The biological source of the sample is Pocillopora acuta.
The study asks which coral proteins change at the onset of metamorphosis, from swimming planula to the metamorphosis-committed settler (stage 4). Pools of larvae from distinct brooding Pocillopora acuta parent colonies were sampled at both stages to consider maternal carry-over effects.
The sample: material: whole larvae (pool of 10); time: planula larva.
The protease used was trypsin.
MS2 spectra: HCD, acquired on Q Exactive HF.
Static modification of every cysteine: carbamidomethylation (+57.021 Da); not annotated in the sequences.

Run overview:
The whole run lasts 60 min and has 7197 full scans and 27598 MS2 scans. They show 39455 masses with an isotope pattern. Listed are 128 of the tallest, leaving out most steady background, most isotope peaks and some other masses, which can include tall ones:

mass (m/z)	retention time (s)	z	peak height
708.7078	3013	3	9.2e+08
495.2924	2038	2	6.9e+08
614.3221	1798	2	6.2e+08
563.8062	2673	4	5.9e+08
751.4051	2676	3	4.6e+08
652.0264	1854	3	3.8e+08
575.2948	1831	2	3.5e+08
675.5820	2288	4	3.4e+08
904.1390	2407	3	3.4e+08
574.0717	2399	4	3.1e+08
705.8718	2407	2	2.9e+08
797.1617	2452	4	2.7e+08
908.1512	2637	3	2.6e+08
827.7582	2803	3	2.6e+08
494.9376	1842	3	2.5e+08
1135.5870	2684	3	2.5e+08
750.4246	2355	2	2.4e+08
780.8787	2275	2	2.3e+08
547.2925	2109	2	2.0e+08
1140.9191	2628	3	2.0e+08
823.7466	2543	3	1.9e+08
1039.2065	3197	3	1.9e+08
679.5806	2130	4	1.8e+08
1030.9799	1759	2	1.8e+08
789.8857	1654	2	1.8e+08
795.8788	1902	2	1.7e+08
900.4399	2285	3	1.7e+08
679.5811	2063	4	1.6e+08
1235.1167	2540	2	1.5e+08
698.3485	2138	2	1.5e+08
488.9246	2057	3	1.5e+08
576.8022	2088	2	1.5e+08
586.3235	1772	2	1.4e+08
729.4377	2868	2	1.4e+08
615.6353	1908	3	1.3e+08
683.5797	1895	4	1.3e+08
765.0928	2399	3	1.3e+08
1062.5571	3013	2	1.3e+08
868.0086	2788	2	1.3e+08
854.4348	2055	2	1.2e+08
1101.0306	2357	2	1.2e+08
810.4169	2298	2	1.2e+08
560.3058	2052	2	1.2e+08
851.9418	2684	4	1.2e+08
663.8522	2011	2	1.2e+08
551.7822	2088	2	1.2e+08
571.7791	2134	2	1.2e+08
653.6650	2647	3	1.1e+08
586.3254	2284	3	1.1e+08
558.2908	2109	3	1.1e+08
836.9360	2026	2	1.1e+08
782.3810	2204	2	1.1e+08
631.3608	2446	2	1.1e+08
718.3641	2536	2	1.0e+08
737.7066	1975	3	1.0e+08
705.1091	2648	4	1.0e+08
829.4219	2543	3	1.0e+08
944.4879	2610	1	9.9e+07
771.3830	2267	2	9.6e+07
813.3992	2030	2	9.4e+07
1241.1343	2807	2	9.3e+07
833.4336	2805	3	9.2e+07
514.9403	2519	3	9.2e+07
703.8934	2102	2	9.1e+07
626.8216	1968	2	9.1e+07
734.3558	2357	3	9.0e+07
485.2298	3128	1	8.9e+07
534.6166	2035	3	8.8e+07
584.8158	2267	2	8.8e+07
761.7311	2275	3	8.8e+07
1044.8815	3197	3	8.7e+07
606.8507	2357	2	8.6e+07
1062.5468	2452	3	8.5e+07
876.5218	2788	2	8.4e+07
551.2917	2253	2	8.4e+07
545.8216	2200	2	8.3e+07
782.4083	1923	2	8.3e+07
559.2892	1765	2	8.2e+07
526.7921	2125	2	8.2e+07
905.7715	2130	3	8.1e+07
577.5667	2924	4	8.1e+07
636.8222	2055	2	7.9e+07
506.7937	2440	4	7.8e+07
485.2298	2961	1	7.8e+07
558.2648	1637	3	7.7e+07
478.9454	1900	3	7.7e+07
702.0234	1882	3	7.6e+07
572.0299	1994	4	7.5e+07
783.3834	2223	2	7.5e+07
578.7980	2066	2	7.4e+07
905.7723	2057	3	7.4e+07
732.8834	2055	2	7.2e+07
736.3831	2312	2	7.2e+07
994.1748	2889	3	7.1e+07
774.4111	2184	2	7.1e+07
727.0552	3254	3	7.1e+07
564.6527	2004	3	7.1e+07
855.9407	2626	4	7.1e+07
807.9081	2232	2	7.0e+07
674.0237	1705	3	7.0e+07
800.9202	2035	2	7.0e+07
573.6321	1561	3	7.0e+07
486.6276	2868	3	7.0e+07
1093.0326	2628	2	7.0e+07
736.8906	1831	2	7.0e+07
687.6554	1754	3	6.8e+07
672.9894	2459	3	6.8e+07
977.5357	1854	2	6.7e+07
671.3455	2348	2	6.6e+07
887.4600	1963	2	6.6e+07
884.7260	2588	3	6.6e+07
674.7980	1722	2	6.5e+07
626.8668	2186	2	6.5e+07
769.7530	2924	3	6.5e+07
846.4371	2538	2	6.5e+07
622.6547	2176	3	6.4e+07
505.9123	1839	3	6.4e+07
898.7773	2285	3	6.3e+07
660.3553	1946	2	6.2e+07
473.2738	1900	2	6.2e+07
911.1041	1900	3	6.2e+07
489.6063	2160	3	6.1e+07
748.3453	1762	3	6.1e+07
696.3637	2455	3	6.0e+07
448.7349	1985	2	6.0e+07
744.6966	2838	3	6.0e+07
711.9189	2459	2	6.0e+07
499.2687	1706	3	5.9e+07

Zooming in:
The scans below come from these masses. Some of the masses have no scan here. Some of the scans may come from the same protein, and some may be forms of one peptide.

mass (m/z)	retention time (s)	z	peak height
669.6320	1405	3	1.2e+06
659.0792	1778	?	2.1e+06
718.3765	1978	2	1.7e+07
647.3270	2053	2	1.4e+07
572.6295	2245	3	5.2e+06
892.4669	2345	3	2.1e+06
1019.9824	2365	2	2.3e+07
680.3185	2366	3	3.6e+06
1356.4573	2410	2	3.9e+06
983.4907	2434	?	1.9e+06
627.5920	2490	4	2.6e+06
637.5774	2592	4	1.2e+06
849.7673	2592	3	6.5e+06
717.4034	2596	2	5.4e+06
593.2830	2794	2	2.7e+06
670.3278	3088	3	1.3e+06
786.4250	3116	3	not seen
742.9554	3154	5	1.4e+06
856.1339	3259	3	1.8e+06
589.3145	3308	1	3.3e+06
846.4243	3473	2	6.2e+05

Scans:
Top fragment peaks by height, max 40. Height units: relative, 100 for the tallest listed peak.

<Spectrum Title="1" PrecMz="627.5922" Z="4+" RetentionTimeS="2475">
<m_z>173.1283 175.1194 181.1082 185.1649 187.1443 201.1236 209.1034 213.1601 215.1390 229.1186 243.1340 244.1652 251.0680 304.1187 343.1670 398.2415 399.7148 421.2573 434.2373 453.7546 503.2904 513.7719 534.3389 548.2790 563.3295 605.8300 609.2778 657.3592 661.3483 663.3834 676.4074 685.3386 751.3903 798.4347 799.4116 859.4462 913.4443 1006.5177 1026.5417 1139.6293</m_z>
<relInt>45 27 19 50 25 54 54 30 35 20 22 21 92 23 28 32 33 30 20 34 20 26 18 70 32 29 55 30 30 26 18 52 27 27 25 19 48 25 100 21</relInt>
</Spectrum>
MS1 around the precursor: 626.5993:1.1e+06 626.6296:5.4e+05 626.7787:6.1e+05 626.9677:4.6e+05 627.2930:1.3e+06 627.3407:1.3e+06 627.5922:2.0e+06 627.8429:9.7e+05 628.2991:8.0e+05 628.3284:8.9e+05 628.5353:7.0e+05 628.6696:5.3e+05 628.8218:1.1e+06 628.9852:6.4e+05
Matched peaks:
y1+: 175.12
y4+: 434.24
y5+: 548.28
y6+: 685.34
y6++: 343.17
y6+++: 229.12
y7+: 798.43
y7++: 399.71
y8+: 913.44
y9+: 1026.54
y9++: 513.77
y10+: 1139.63
y11++: 605.83
y13++: 751.39
b2+: 209.10
b4+: 421.26
b5+: 534.34
b6+: 663.38
b8++: 453.75
b9++: 503.29
y12-NH3++: 661.35
a2+: 181.11
int LV-CO: 185.16
int LV: 213.16
int LE-CO: 215.14
int LE: 243.13
Likeliest peptide: HALVLEKDVYQALLDLHNTASR at M+1
How sure: very high, 99%
From: Ferritin (PMEA_00022885, A0AAU9XFS4, Pocillopora meandrina)

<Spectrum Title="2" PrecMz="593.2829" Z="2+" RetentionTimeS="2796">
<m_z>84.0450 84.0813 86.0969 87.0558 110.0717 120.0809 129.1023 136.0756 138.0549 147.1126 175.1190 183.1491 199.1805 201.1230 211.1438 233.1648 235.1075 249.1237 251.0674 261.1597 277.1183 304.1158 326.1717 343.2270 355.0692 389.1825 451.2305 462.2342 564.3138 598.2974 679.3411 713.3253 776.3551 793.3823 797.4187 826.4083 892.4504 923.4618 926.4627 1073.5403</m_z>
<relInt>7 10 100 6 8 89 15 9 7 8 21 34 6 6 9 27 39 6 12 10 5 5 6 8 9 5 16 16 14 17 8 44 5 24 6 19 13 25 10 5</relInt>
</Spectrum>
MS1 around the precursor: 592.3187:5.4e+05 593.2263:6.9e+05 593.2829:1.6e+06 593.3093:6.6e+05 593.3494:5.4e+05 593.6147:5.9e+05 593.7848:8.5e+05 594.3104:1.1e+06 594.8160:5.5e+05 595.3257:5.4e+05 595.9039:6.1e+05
Matched peaks:
y1+: 175.12
y3+: 451.23
y4+: 598.30
y5+: 713.33
y6+: 826.41
y7+: 923.46
y7++: 462.23
a2+: 235.11
int PI-CO: 183.15
int PI: 211.14
int FE-CO: 249.12
int FE: 277.12
int PID: 326.17
imm(E-H2O): 84.05
imm(L/I): 86.10
imm(F): 120.08
Likeliest peptide: DFPIDFFER
How sure: very high, 99%
From: AB hydrolase-1 domain-containing protein (pdam_00008867, A0A3M6TJQ8, Pocillopora damicornis)

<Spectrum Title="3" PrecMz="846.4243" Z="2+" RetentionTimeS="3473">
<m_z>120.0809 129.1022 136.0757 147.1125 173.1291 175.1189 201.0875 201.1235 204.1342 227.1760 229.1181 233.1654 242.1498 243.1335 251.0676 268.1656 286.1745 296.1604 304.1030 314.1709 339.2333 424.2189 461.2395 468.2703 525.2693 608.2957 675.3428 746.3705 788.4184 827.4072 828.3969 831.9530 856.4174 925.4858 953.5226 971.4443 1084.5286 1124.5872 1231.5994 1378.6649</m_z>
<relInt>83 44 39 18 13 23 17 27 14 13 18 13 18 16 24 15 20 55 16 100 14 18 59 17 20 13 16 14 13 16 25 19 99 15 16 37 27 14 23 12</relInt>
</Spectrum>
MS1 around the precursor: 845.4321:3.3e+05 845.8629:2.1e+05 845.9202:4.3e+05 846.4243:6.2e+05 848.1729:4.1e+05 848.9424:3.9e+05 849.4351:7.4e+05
Matched peaks:
y1+: 147.11
y2+: 204.13
y4+: 424.22
y5+: 525.27
y8+: 856.42
y9+: 971.44
y10+: 1084.53
y11+: 1231.60
y12+: 1378.66
b2+: 201.09
b3+: 314.17
b4+: 461.24
y1-H2O+: 129.10
b3-H2O+: 296.16
a3+: 286.17
int SL-CO: 173.13
int SL: 201.12
int ID: 229.12
imm(F): 120.08
imm(Y): 136.08
Likeliest peptide: (ac)-ASLFFIDPSFTGYGK
How sure: high, 90%
From: Uricase (PMEA_00022184, A0AAU9VT91, Pocillopora meandrina)

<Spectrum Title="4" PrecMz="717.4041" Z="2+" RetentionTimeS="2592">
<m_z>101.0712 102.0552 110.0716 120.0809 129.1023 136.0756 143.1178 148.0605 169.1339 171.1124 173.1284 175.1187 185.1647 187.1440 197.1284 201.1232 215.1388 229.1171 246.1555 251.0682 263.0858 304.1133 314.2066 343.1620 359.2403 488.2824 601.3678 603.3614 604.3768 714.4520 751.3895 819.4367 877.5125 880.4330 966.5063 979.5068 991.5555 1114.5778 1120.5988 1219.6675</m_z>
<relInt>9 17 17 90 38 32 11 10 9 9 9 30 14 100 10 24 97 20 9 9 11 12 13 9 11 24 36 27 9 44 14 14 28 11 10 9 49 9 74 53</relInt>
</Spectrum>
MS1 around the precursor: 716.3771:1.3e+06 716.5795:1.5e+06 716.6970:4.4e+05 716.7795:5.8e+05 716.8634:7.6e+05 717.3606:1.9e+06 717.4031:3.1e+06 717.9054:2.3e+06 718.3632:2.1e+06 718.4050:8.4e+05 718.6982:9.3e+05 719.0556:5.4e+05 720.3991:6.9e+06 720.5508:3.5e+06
Matched peaks:
y1+: 175.12
y2+: 246.16
y3+: 359.24
y4+: 488.28
y5+: 601.37
y6+: 714.45
y7+: 877.51
y8+: 991.56
y9+: 1120.60
y10+: 1219.67
b2+: 215.14
b3+: 314.21
b2-H2O+: 197.13
a2+: 187.14
int VE-CO: 201.12
int VE: 229.12
int VEN: 343.16
imm(E): 102.06
imm(Y): 136.08
Likeliest peptide: TLVENYLIEIAR
How sure: very high, 99%
From: IST1 homolog (pdam_00019664, A0A3M6TG76, Pocillopora damicornis)

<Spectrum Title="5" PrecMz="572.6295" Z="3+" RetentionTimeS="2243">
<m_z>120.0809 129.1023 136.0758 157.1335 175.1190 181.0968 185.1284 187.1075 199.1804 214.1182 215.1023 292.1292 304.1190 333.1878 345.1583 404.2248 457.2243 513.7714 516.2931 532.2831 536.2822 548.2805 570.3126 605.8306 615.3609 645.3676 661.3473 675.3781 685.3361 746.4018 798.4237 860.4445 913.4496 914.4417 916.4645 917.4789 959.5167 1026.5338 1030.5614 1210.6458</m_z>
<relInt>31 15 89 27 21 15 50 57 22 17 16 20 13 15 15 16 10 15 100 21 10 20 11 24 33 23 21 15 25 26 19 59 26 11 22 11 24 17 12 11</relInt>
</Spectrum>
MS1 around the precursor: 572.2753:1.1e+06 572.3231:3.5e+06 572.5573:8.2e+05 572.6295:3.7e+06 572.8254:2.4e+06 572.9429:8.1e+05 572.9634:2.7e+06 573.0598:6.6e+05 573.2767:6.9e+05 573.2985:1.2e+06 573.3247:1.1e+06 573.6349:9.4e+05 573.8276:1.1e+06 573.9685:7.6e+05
Matched peaks:
y1+: 175.12
y3+: 333.19
y5+: 548.28
y6+: 685.34
y7+: 798.42
y8+: 913.45
y8++: 457.22
y9+: 1026.53
y9++: 513.77
y10++: 570.31
y11+: 1210.65
y11++: 605.83
b2+: 215.10
y12-NH3++: 661.35
a2+: 187.11
imm(Y): 136.08
Likeliest peptide: DVYQALLDLHNTASR
How sure: very high, 99%
From: Ferritin (PMEA_00022885, A0AAU9XFS4, Pocillopora meandrina)

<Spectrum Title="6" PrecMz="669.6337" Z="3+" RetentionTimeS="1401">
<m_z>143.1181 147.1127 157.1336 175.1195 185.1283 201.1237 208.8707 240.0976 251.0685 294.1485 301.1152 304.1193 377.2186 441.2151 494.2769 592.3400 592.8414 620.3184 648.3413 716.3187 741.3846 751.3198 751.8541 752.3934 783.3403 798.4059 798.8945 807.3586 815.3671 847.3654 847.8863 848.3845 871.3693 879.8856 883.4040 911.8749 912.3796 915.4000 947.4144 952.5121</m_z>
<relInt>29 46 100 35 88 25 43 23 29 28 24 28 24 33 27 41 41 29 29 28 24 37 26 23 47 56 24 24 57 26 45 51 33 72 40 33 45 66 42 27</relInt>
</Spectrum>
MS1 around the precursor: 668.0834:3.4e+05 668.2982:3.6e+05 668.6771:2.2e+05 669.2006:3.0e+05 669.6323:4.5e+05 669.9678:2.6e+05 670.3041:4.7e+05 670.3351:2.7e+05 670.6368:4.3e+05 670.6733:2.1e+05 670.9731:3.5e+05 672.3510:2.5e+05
Matched peaks:
y1+: 147.11
y2+: 294.15
y3+: 441.22
y12++: 783.34
y13++: 847.37
y14++: 911.87
y15++: 947.41
b2+: 185.13
b7+: 798.41
y3-CH4SO+: 377.22
y13-CH4SO++: 815.37
y14-CH4SO++: 879.89
y15-CH4SO++: 915.40
b14-H2O++: 848.38
a2+: 157.13
y14++ isotope: 912.38
Likeliest peptide: LAEQAERYEEM(ox)AEFM(ox)K
How sure: very high, 99%
From: 14-3-3 domain-containing protein (pdam_00013984, A0A3M6TIB6, Pocillopora damicornis)

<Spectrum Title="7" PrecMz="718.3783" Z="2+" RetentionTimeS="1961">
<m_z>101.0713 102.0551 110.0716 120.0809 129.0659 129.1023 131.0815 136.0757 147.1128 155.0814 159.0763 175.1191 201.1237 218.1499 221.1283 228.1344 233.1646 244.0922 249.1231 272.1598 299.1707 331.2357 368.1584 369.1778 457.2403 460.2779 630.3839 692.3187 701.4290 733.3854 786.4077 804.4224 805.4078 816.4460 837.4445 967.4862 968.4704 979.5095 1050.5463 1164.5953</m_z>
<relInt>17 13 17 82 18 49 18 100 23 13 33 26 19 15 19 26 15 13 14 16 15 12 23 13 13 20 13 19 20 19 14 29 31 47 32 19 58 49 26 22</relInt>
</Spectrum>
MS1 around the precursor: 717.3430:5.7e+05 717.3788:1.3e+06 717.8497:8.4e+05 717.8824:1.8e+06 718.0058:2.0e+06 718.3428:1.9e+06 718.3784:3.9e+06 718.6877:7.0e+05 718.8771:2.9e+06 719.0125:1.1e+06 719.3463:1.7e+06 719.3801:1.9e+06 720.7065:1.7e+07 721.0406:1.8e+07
Matched peaks:
y1+: 147.11
y2+: 218.15
y3+: 331.24
y4+: 460.28
y6+: 630.38
y8+: 816.45
y9+: 979.51
y10+: 1050.55
y11+: 1164.60
b2+: 159.08
b3+: 272.16
b5+: 457.24
y1-H2O+: 129.10
y2-NH3+: 201.12
b4-NH3+: 369.18
a2+: 131.08
int LN: 228.13
int ALN: 299.17
imm(E): 102.06
imm(Y): 136.08
Likeliest peptide: SALNAYDAAVEIAK
How sure: very high, 99%
From: 14-3-3 domain-containing protein (pdam_00013984, A0A3M6TIB6, Pocillopora damicornis)

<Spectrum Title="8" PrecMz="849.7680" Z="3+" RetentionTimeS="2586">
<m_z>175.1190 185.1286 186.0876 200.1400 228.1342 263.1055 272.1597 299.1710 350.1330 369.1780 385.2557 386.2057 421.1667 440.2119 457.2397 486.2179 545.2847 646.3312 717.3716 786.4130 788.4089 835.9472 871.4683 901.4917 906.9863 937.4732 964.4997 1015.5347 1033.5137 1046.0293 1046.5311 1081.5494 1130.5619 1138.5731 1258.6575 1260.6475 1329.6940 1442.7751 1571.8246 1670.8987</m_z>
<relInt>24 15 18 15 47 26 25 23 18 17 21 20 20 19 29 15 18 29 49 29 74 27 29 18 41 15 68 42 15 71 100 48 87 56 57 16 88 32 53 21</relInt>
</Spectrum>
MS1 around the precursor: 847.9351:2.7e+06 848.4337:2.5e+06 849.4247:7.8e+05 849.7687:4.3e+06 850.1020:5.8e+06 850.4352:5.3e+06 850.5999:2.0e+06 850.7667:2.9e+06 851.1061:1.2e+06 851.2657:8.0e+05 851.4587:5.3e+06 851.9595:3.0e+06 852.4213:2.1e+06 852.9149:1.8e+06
Compared with scan 7, this peptide measures about 1111.54 Da heavier. Recurring here: scan 7's b3+ and b5+. Moved by the same mass: that scan's y1+ to 1258.66 (y11+ here), y2+ to 1329.69 (y12+ here), y3+ to 1442.78 (y13+ here), y4+ to 1571.82 (y14+ here).
Matched peaks:
y1+: 175.12
y3+: 385.26
y4+: 545.28
y5+: 646.33
y6+: 717.37
y7+: 788.41
y8+: 901.49
y9+: 1015.53
y10+: 1130.56
y11+: 1258.66
y12+: 1329.69
y13+: 1442.78
y14+: 1571.82
y14++: 786.41
y15+: 1670.90
y15++: 835.95
y16++: 871.47
y17++: 906.99
y18++: 964.50
y19++: 1046.03
y20++: 1081.55
y21++: 1138.57
b3+: 272.16
b4+: 386.21
b5+: 457.24
b4-NH3+: 369.18
b5-NH3+: 440.21
int AL: 185.13
int NA: 186.09
int AK: 200.14
int LN: 228.13
int ALN: 299.17
int AYD: 350.13
y19++ isotope: 1046.53
Likeliest peptide: SALNAYDAAVEIAKDNLAATCPIR
How sure: very high, 99%
From: 14-3-3 domain-containing protein (pdam_00013984, A0A3M6TIB6, Pocillopora damicornis)

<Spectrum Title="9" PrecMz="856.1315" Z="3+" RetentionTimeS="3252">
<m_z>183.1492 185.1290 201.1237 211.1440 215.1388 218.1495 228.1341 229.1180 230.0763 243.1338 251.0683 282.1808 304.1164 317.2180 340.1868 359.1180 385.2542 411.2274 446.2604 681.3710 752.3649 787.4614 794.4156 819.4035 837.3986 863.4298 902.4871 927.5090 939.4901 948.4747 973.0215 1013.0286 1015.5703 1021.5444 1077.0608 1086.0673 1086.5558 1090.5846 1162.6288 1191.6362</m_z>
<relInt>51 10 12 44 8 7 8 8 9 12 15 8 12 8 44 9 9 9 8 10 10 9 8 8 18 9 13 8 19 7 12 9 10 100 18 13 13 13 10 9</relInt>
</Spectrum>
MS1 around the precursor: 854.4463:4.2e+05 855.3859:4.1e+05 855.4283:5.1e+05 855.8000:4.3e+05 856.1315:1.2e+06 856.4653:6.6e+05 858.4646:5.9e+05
Matched peaks:
y2+: 218.15
y3+: 317.22
y4+: 446.26
y7+: 787.46
y8+: 902.49
y9+: 1015.57
y10+: 1162.63
y17++: 973.02
y18++: 1021.54
y19++: 1086.07
b2+: 185.13
b3+: 282.18
y2-NH3+: 201.12
y18-NH3++: 1013.03
y19-H2O++: 1077.06
int LP-CO: 183.15
int LP: 211.14
int LE-CO: 215.14
int NL: 228.13
int ID: 229.12
int LE: 243.13
int PLE: 340.19
Likeliest peptide: ALPLEPPNLNTDKFIDDLLEVAK at M+1
How sure: very high, 99%
From: ADP-ribosylhydrolase ARH3 (pdam_00011694, A0A3M6T7R5, Pocillopora damicornis)

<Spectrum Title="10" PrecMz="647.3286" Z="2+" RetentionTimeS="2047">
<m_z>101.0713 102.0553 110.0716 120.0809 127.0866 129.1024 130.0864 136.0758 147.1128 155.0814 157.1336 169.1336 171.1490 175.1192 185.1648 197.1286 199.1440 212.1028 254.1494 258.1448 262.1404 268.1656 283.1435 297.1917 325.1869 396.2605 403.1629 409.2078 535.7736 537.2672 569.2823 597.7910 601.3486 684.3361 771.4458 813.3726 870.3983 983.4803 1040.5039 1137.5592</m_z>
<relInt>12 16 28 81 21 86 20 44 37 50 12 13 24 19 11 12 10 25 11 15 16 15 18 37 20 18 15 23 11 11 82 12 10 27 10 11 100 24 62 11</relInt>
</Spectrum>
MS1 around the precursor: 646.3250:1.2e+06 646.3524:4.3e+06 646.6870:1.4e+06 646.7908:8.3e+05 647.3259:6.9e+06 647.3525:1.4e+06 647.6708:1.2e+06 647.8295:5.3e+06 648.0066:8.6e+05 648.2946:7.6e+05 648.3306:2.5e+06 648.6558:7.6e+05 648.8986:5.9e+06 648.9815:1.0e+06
Matched peaks:
y1+: 147.11
y2+: 262.14
y3+: 409.21
y4+: 537.27
y5+: 684.34
y6+: 813.37
y7+: 870.40
y8+: 983.48
y9+: 1040.50
y10+: 1137.56
y10++: 569.28
y11++: 597.79
b3+: 254.15
y1-NH3+: 130.09
a2+: 129.10
int GP-CO: 127.09
int GP: 155.08
int GPG: 212.10
int PGL: 268.17
int GPGL: 325.19
imm(Q): 101.07
imm(E): 102.06
imm(F): 120.08
Likeliest peptide: VGPGLGEFQFDK
How sure: very high, 99%
From: Ferritin (PMEA_00022885, A0AAU9XFS4, Pocillopora meandrina)

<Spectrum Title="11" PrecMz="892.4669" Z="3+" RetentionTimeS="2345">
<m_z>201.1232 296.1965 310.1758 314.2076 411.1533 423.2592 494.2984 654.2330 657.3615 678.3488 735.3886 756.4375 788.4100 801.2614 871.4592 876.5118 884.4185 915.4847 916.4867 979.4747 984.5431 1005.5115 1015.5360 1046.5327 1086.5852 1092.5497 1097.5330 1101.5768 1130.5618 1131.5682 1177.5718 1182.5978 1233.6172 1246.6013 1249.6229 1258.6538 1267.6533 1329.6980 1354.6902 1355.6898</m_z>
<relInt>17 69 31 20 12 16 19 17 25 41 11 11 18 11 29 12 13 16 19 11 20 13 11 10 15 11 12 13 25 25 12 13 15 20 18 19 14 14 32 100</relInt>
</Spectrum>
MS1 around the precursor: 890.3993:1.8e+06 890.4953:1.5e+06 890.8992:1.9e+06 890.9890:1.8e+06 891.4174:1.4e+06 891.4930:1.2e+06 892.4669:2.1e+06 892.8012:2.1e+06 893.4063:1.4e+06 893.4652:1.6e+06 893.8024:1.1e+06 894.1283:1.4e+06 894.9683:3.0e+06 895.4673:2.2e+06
Relative to scan 8, the neutral mass is about 128.10 Da heavier. Shared peaks include scan 8's y7+, y9+, y10+, y11+, y12+ and y16++.
Matched peaks:
y7+: 788.41
y9+: 1015.54
y10+: 1130.56
y11+: 1258.65
y12+: 1329.70
y16++: 871.46
b10+: 1005.51
b12+: 1233.62
y10+ isotope: 1131.57
Likeliest peptide: KSALNAYDAAVEIAKDNLAATCPIR
How sure: high, 90%
From: 14-3-3 domain-containing protein (pdam_00013984, A0A3M6TIB6, Pocillopora damicornis)

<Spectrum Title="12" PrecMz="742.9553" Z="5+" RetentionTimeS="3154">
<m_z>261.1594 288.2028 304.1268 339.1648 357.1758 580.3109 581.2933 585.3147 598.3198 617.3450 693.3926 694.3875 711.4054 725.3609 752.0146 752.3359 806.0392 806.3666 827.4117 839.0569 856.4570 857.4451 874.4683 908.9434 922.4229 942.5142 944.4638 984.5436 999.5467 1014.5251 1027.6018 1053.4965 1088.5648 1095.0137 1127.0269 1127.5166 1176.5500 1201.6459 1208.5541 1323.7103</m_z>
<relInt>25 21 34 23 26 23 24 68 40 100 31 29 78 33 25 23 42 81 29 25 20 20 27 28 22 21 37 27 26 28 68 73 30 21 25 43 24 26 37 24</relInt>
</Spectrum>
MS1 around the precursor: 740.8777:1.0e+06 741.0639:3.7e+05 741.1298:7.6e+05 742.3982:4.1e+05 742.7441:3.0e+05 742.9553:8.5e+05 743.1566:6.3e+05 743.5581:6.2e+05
Matched peaks:
y5+: 585.31
y14++: 827.41
y15++: 908.94
y16++: 944.46
y18++: 1053.50
y19++: 1127.03
y20++: 1208.55
y20+++: 806.04
y21+++: 839.06
y23+++: 922.42
b5+: 598.32
b6+: 711.41
b7+: 874.47
y19-CH4SO++: 1095.01
y20-CH4SO++: 1176.55
b3-NH3+: 339.16
b5-H2O+: 580.31
b5-NH3+: 581.29
b6-H2O+: 693.39
b7-H2O+: 856.46
b7-NH3+: 857.45
b9-H2O+: 1014.53
int NLE: 357.18
y20+++ isotope: 806.37
Likeliest peptide: QINLELYASYVYM(ox)SMAYHFDRDDVALPGFHK at M+1
How sure: high, 85%
From: Ferritin (PMEA_00022885, A0AAU9XFS4, Pocillopora meandrina)

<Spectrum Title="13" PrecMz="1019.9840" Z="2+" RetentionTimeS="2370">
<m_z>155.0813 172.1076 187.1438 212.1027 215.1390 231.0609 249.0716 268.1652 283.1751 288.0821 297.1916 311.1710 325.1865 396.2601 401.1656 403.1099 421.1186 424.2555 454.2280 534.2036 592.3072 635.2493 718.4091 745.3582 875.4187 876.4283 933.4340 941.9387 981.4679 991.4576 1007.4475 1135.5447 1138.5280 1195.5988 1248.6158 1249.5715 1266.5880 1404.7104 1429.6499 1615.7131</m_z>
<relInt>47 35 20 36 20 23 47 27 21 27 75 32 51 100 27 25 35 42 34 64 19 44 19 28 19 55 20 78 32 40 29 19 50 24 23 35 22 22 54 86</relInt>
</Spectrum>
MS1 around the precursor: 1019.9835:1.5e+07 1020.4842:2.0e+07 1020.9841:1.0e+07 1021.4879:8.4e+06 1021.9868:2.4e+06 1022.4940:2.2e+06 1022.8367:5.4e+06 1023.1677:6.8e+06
Matched peaks:
y2+: 249.07
y4+: 421.12
y5+: 534.20
y6+: 635.25
y8+: 876.43
y9+: 991.46
y10+: 1138.53
y11+: 1266.59
y12+: 1429.65
y14+: 1615.71
y17++: 941.94
b4+: 311.17
b5+: 424.26
b13+: 1404.71
y2-H2O+: 231.06
y4-H2O+: 403.11
y17-NH3++: 933.43
b7-H2O+: 592.31
a4+: 283.18
a5+: 396.26
int GP: 155.08
int LT-CO: 187.14
int GPG: 212.10
int LT: 215.14
int PGL: 268.17
int GDD: 288.08
int GPGL: 325.19
int LGDD: 401.17
int PGLGE: 454.23
Likeliest peptide: VGPGLGEYQFDKLTLGDDD
How sure: very high, 99%
From: Ferritin (PMEA_00022885, A0AAU9XFS4, Pocillopora meandrina)

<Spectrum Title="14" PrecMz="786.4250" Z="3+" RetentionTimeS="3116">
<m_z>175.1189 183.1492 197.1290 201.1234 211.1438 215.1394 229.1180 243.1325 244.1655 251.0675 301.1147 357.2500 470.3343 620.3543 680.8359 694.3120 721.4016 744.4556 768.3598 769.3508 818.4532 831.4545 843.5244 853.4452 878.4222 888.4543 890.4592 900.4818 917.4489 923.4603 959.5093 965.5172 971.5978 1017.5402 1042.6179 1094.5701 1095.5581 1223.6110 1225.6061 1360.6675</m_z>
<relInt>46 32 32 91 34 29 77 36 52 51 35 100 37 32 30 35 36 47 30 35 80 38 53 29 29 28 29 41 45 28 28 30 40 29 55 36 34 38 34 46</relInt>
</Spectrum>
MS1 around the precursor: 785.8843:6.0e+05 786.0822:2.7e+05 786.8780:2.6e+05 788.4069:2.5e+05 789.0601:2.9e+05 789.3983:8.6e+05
Matched peaks:
y1+: 175.12
y8+: 917.45
Likeliest peptide: IAVGALSGFIGGIIGNPADM(ox)VNVR
How sure: low, 45%
From: Mitochondrial dicarboxylate carrier (pdam_00016568, A0A3M6TGS3, Pocillopora damicornis), if the peptide is right

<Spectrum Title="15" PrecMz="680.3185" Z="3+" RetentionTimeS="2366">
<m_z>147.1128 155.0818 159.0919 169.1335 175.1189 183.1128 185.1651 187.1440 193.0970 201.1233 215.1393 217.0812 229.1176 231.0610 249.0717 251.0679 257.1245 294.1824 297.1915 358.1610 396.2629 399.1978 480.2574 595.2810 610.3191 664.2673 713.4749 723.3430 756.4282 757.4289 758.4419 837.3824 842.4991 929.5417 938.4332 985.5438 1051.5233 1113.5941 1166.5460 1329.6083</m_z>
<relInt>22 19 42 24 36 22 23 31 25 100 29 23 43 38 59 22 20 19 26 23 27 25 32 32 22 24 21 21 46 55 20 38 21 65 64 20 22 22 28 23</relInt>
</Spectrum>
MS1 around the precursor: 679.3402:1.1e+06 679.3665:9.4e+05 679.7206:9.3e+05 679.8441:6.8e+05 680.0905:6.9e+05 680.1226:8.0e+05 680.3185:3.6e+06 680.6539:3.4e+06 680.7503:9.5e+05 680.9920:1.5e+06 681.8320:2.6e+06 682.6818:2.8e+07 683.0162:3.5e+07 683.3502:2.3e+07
Matched peaks:
y2+: 249.07
b7+: 610.32
y2-H2O+: 231.06
Likeliest peptide: VGPGLGEYQFDKLTLGDDD
How sure: low, 60%
From: Ferritin (PMEA_00022885, A0AAU9XFS4, Pocillopora meandrina), if the peptide is right

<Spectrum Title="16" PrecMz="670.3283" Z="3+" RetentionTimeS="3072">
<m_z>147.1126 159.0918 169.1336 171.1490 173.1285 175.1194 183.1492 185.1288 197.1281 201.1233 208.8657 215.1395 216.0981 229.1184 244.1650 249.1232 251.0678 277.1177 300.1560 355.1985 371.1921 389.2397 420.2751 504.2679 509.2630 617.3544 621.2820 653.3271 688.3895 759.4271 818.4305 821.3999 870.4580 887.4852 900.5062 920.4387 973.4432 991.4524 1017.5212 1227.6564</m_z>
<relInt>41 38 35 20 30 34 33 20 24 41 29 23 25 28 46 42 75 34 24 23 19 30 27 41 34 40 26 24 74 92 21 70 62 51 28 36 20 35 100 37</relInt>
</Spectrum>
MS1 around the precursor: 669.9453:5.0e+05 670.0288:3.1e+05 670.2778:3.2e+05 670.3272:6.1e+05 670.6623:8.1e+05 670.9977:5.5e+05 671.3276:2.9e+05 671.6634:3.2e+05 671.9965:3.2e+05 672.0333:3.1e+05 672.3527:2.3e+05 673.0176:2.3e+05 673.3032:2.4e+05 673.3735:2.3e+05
Matched peaks:
y1+: 147.11
y3+: 389.24
y4+: 504.27
y5+: 617.35
y6+: 688.39
y7+: 759.43
y8+: 887.49
b2+: 277.12
b9+: 991.45
y8-NH3+: 870.46
b9-H2O+: 973.44
a2+: 249.12
int GTG: 216.10
int GLE: 300.16
int GLEA: 371.19
imm(W): 159.09
Likeliest peptide: FEWGTGLEAMQAALDLEK
How sure: very high, 99%
From: Ferritin (PMEA_00022885, A0AAU9XFS4, Pocillopora meandrina)

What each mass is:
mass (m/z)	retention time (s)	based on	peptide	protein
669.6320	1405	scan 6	LAEQAERYEEM(ox)AEFM(ox)K	14-3-3 domain-containing protein (A0A3M6TIB6)
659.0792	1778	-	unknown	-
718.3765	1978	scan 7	SALNAYDAAVEIAK	14-3-3 domain-containing protein (A0A3M6TIB6)
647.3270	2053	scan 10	VGPGLGEFQFDK	Ferritin (A0AAU9XFS4)
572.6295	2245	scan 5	DVYQALLDLHNTASR	Ferritin (A0AAU9XFS4)
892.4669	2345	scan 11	KSALNAYDAAVEIAKDNLAATCPIR	14-3-3 domain-containing protein (A0A3M6TIB6)
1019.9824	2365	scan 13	VGPGLGEYQFDKLTLGDDD	Ferritin (A0AAU9XFS4)
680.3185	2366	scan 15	VGPGLGEYQFDKLTLGDDD (uncertain)	Ferritin (A0AAU9XFS4), if the peptide is right
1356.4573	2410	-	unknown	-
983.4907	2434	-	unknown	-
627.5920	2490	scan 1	HALVLEKDVYQALLDLHNTASR at M+1	Ferritin (A0AAU9XFS4)
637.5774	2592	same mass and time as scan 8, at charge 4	SALNAYDAAVEIAKDNLAATCPIR	14-3-3 domain-containing protein (A0A3M6TIB6)
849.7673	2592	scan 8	SALNAYDAAVEIAKDNLAATCPIR	14-3-3 domain-containing protein (A0A3M6TIB6)
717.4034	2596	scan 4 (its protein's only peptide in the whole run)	TLVENYLIEIAR	IST1 homolog (A0A3M6TG76) (rests on one peptide)
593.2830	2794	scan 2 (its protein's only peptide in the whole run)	DFPIDFFER	AB hydrolase-1 domain-containing protein (A0A3M6TJQ8) (rests on one peptide)
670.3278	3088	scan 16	FEWGTGLEAMQAALDLEK	Ferritin (A0AAU9XFS4)
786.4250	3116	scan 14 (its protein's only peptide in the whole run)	IAVGALSGFIGGIIGNPADM(ox)VNVR (only a guess)	Mitochondrial dicarboxylate carrier (A0A3M6TGS3), if the peptide is right (rests on one peptide)
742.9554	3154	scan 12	QINLELYASYVYM(ox)SMAYHFDRDDVALPGFHK at M+1	Ferritin (A0AAU9XFS4)
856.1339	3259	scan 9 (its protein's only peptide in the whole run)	ALPLEPPNLNTDKFIDDLLEVAK at M+1	ADP-ribosylhydrolase ARH3 (A0A3M6T7R5) (rests on one peptide)
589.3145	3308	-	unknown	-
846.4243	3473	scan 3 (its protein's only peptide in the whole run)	(ac)-ASLFFIDPSFTGYGK	Uricase (A0AAU9VT91) (rests on one peptide)

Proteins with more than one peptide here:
- Scans 1, 5, 10, 12, 13 and 16: 6 peptides of Ferritin (PMEA_00022885, A0AAU9XFS4, Pocillopora meandrina). These scans cover residues 153-174, 237-267, 305-322, 371-382 and 447-465 of its 465 residues. Scan 15 may belong here too.
- Scans 6, 7, 8 and 11: 4 peptides of 14-3-3 domain-containing protein (pdam_00013984, A0A3M6TIB6, Pocillopora damicornis). These scans cover residues 13-28 and 153-177 of its 261 residues.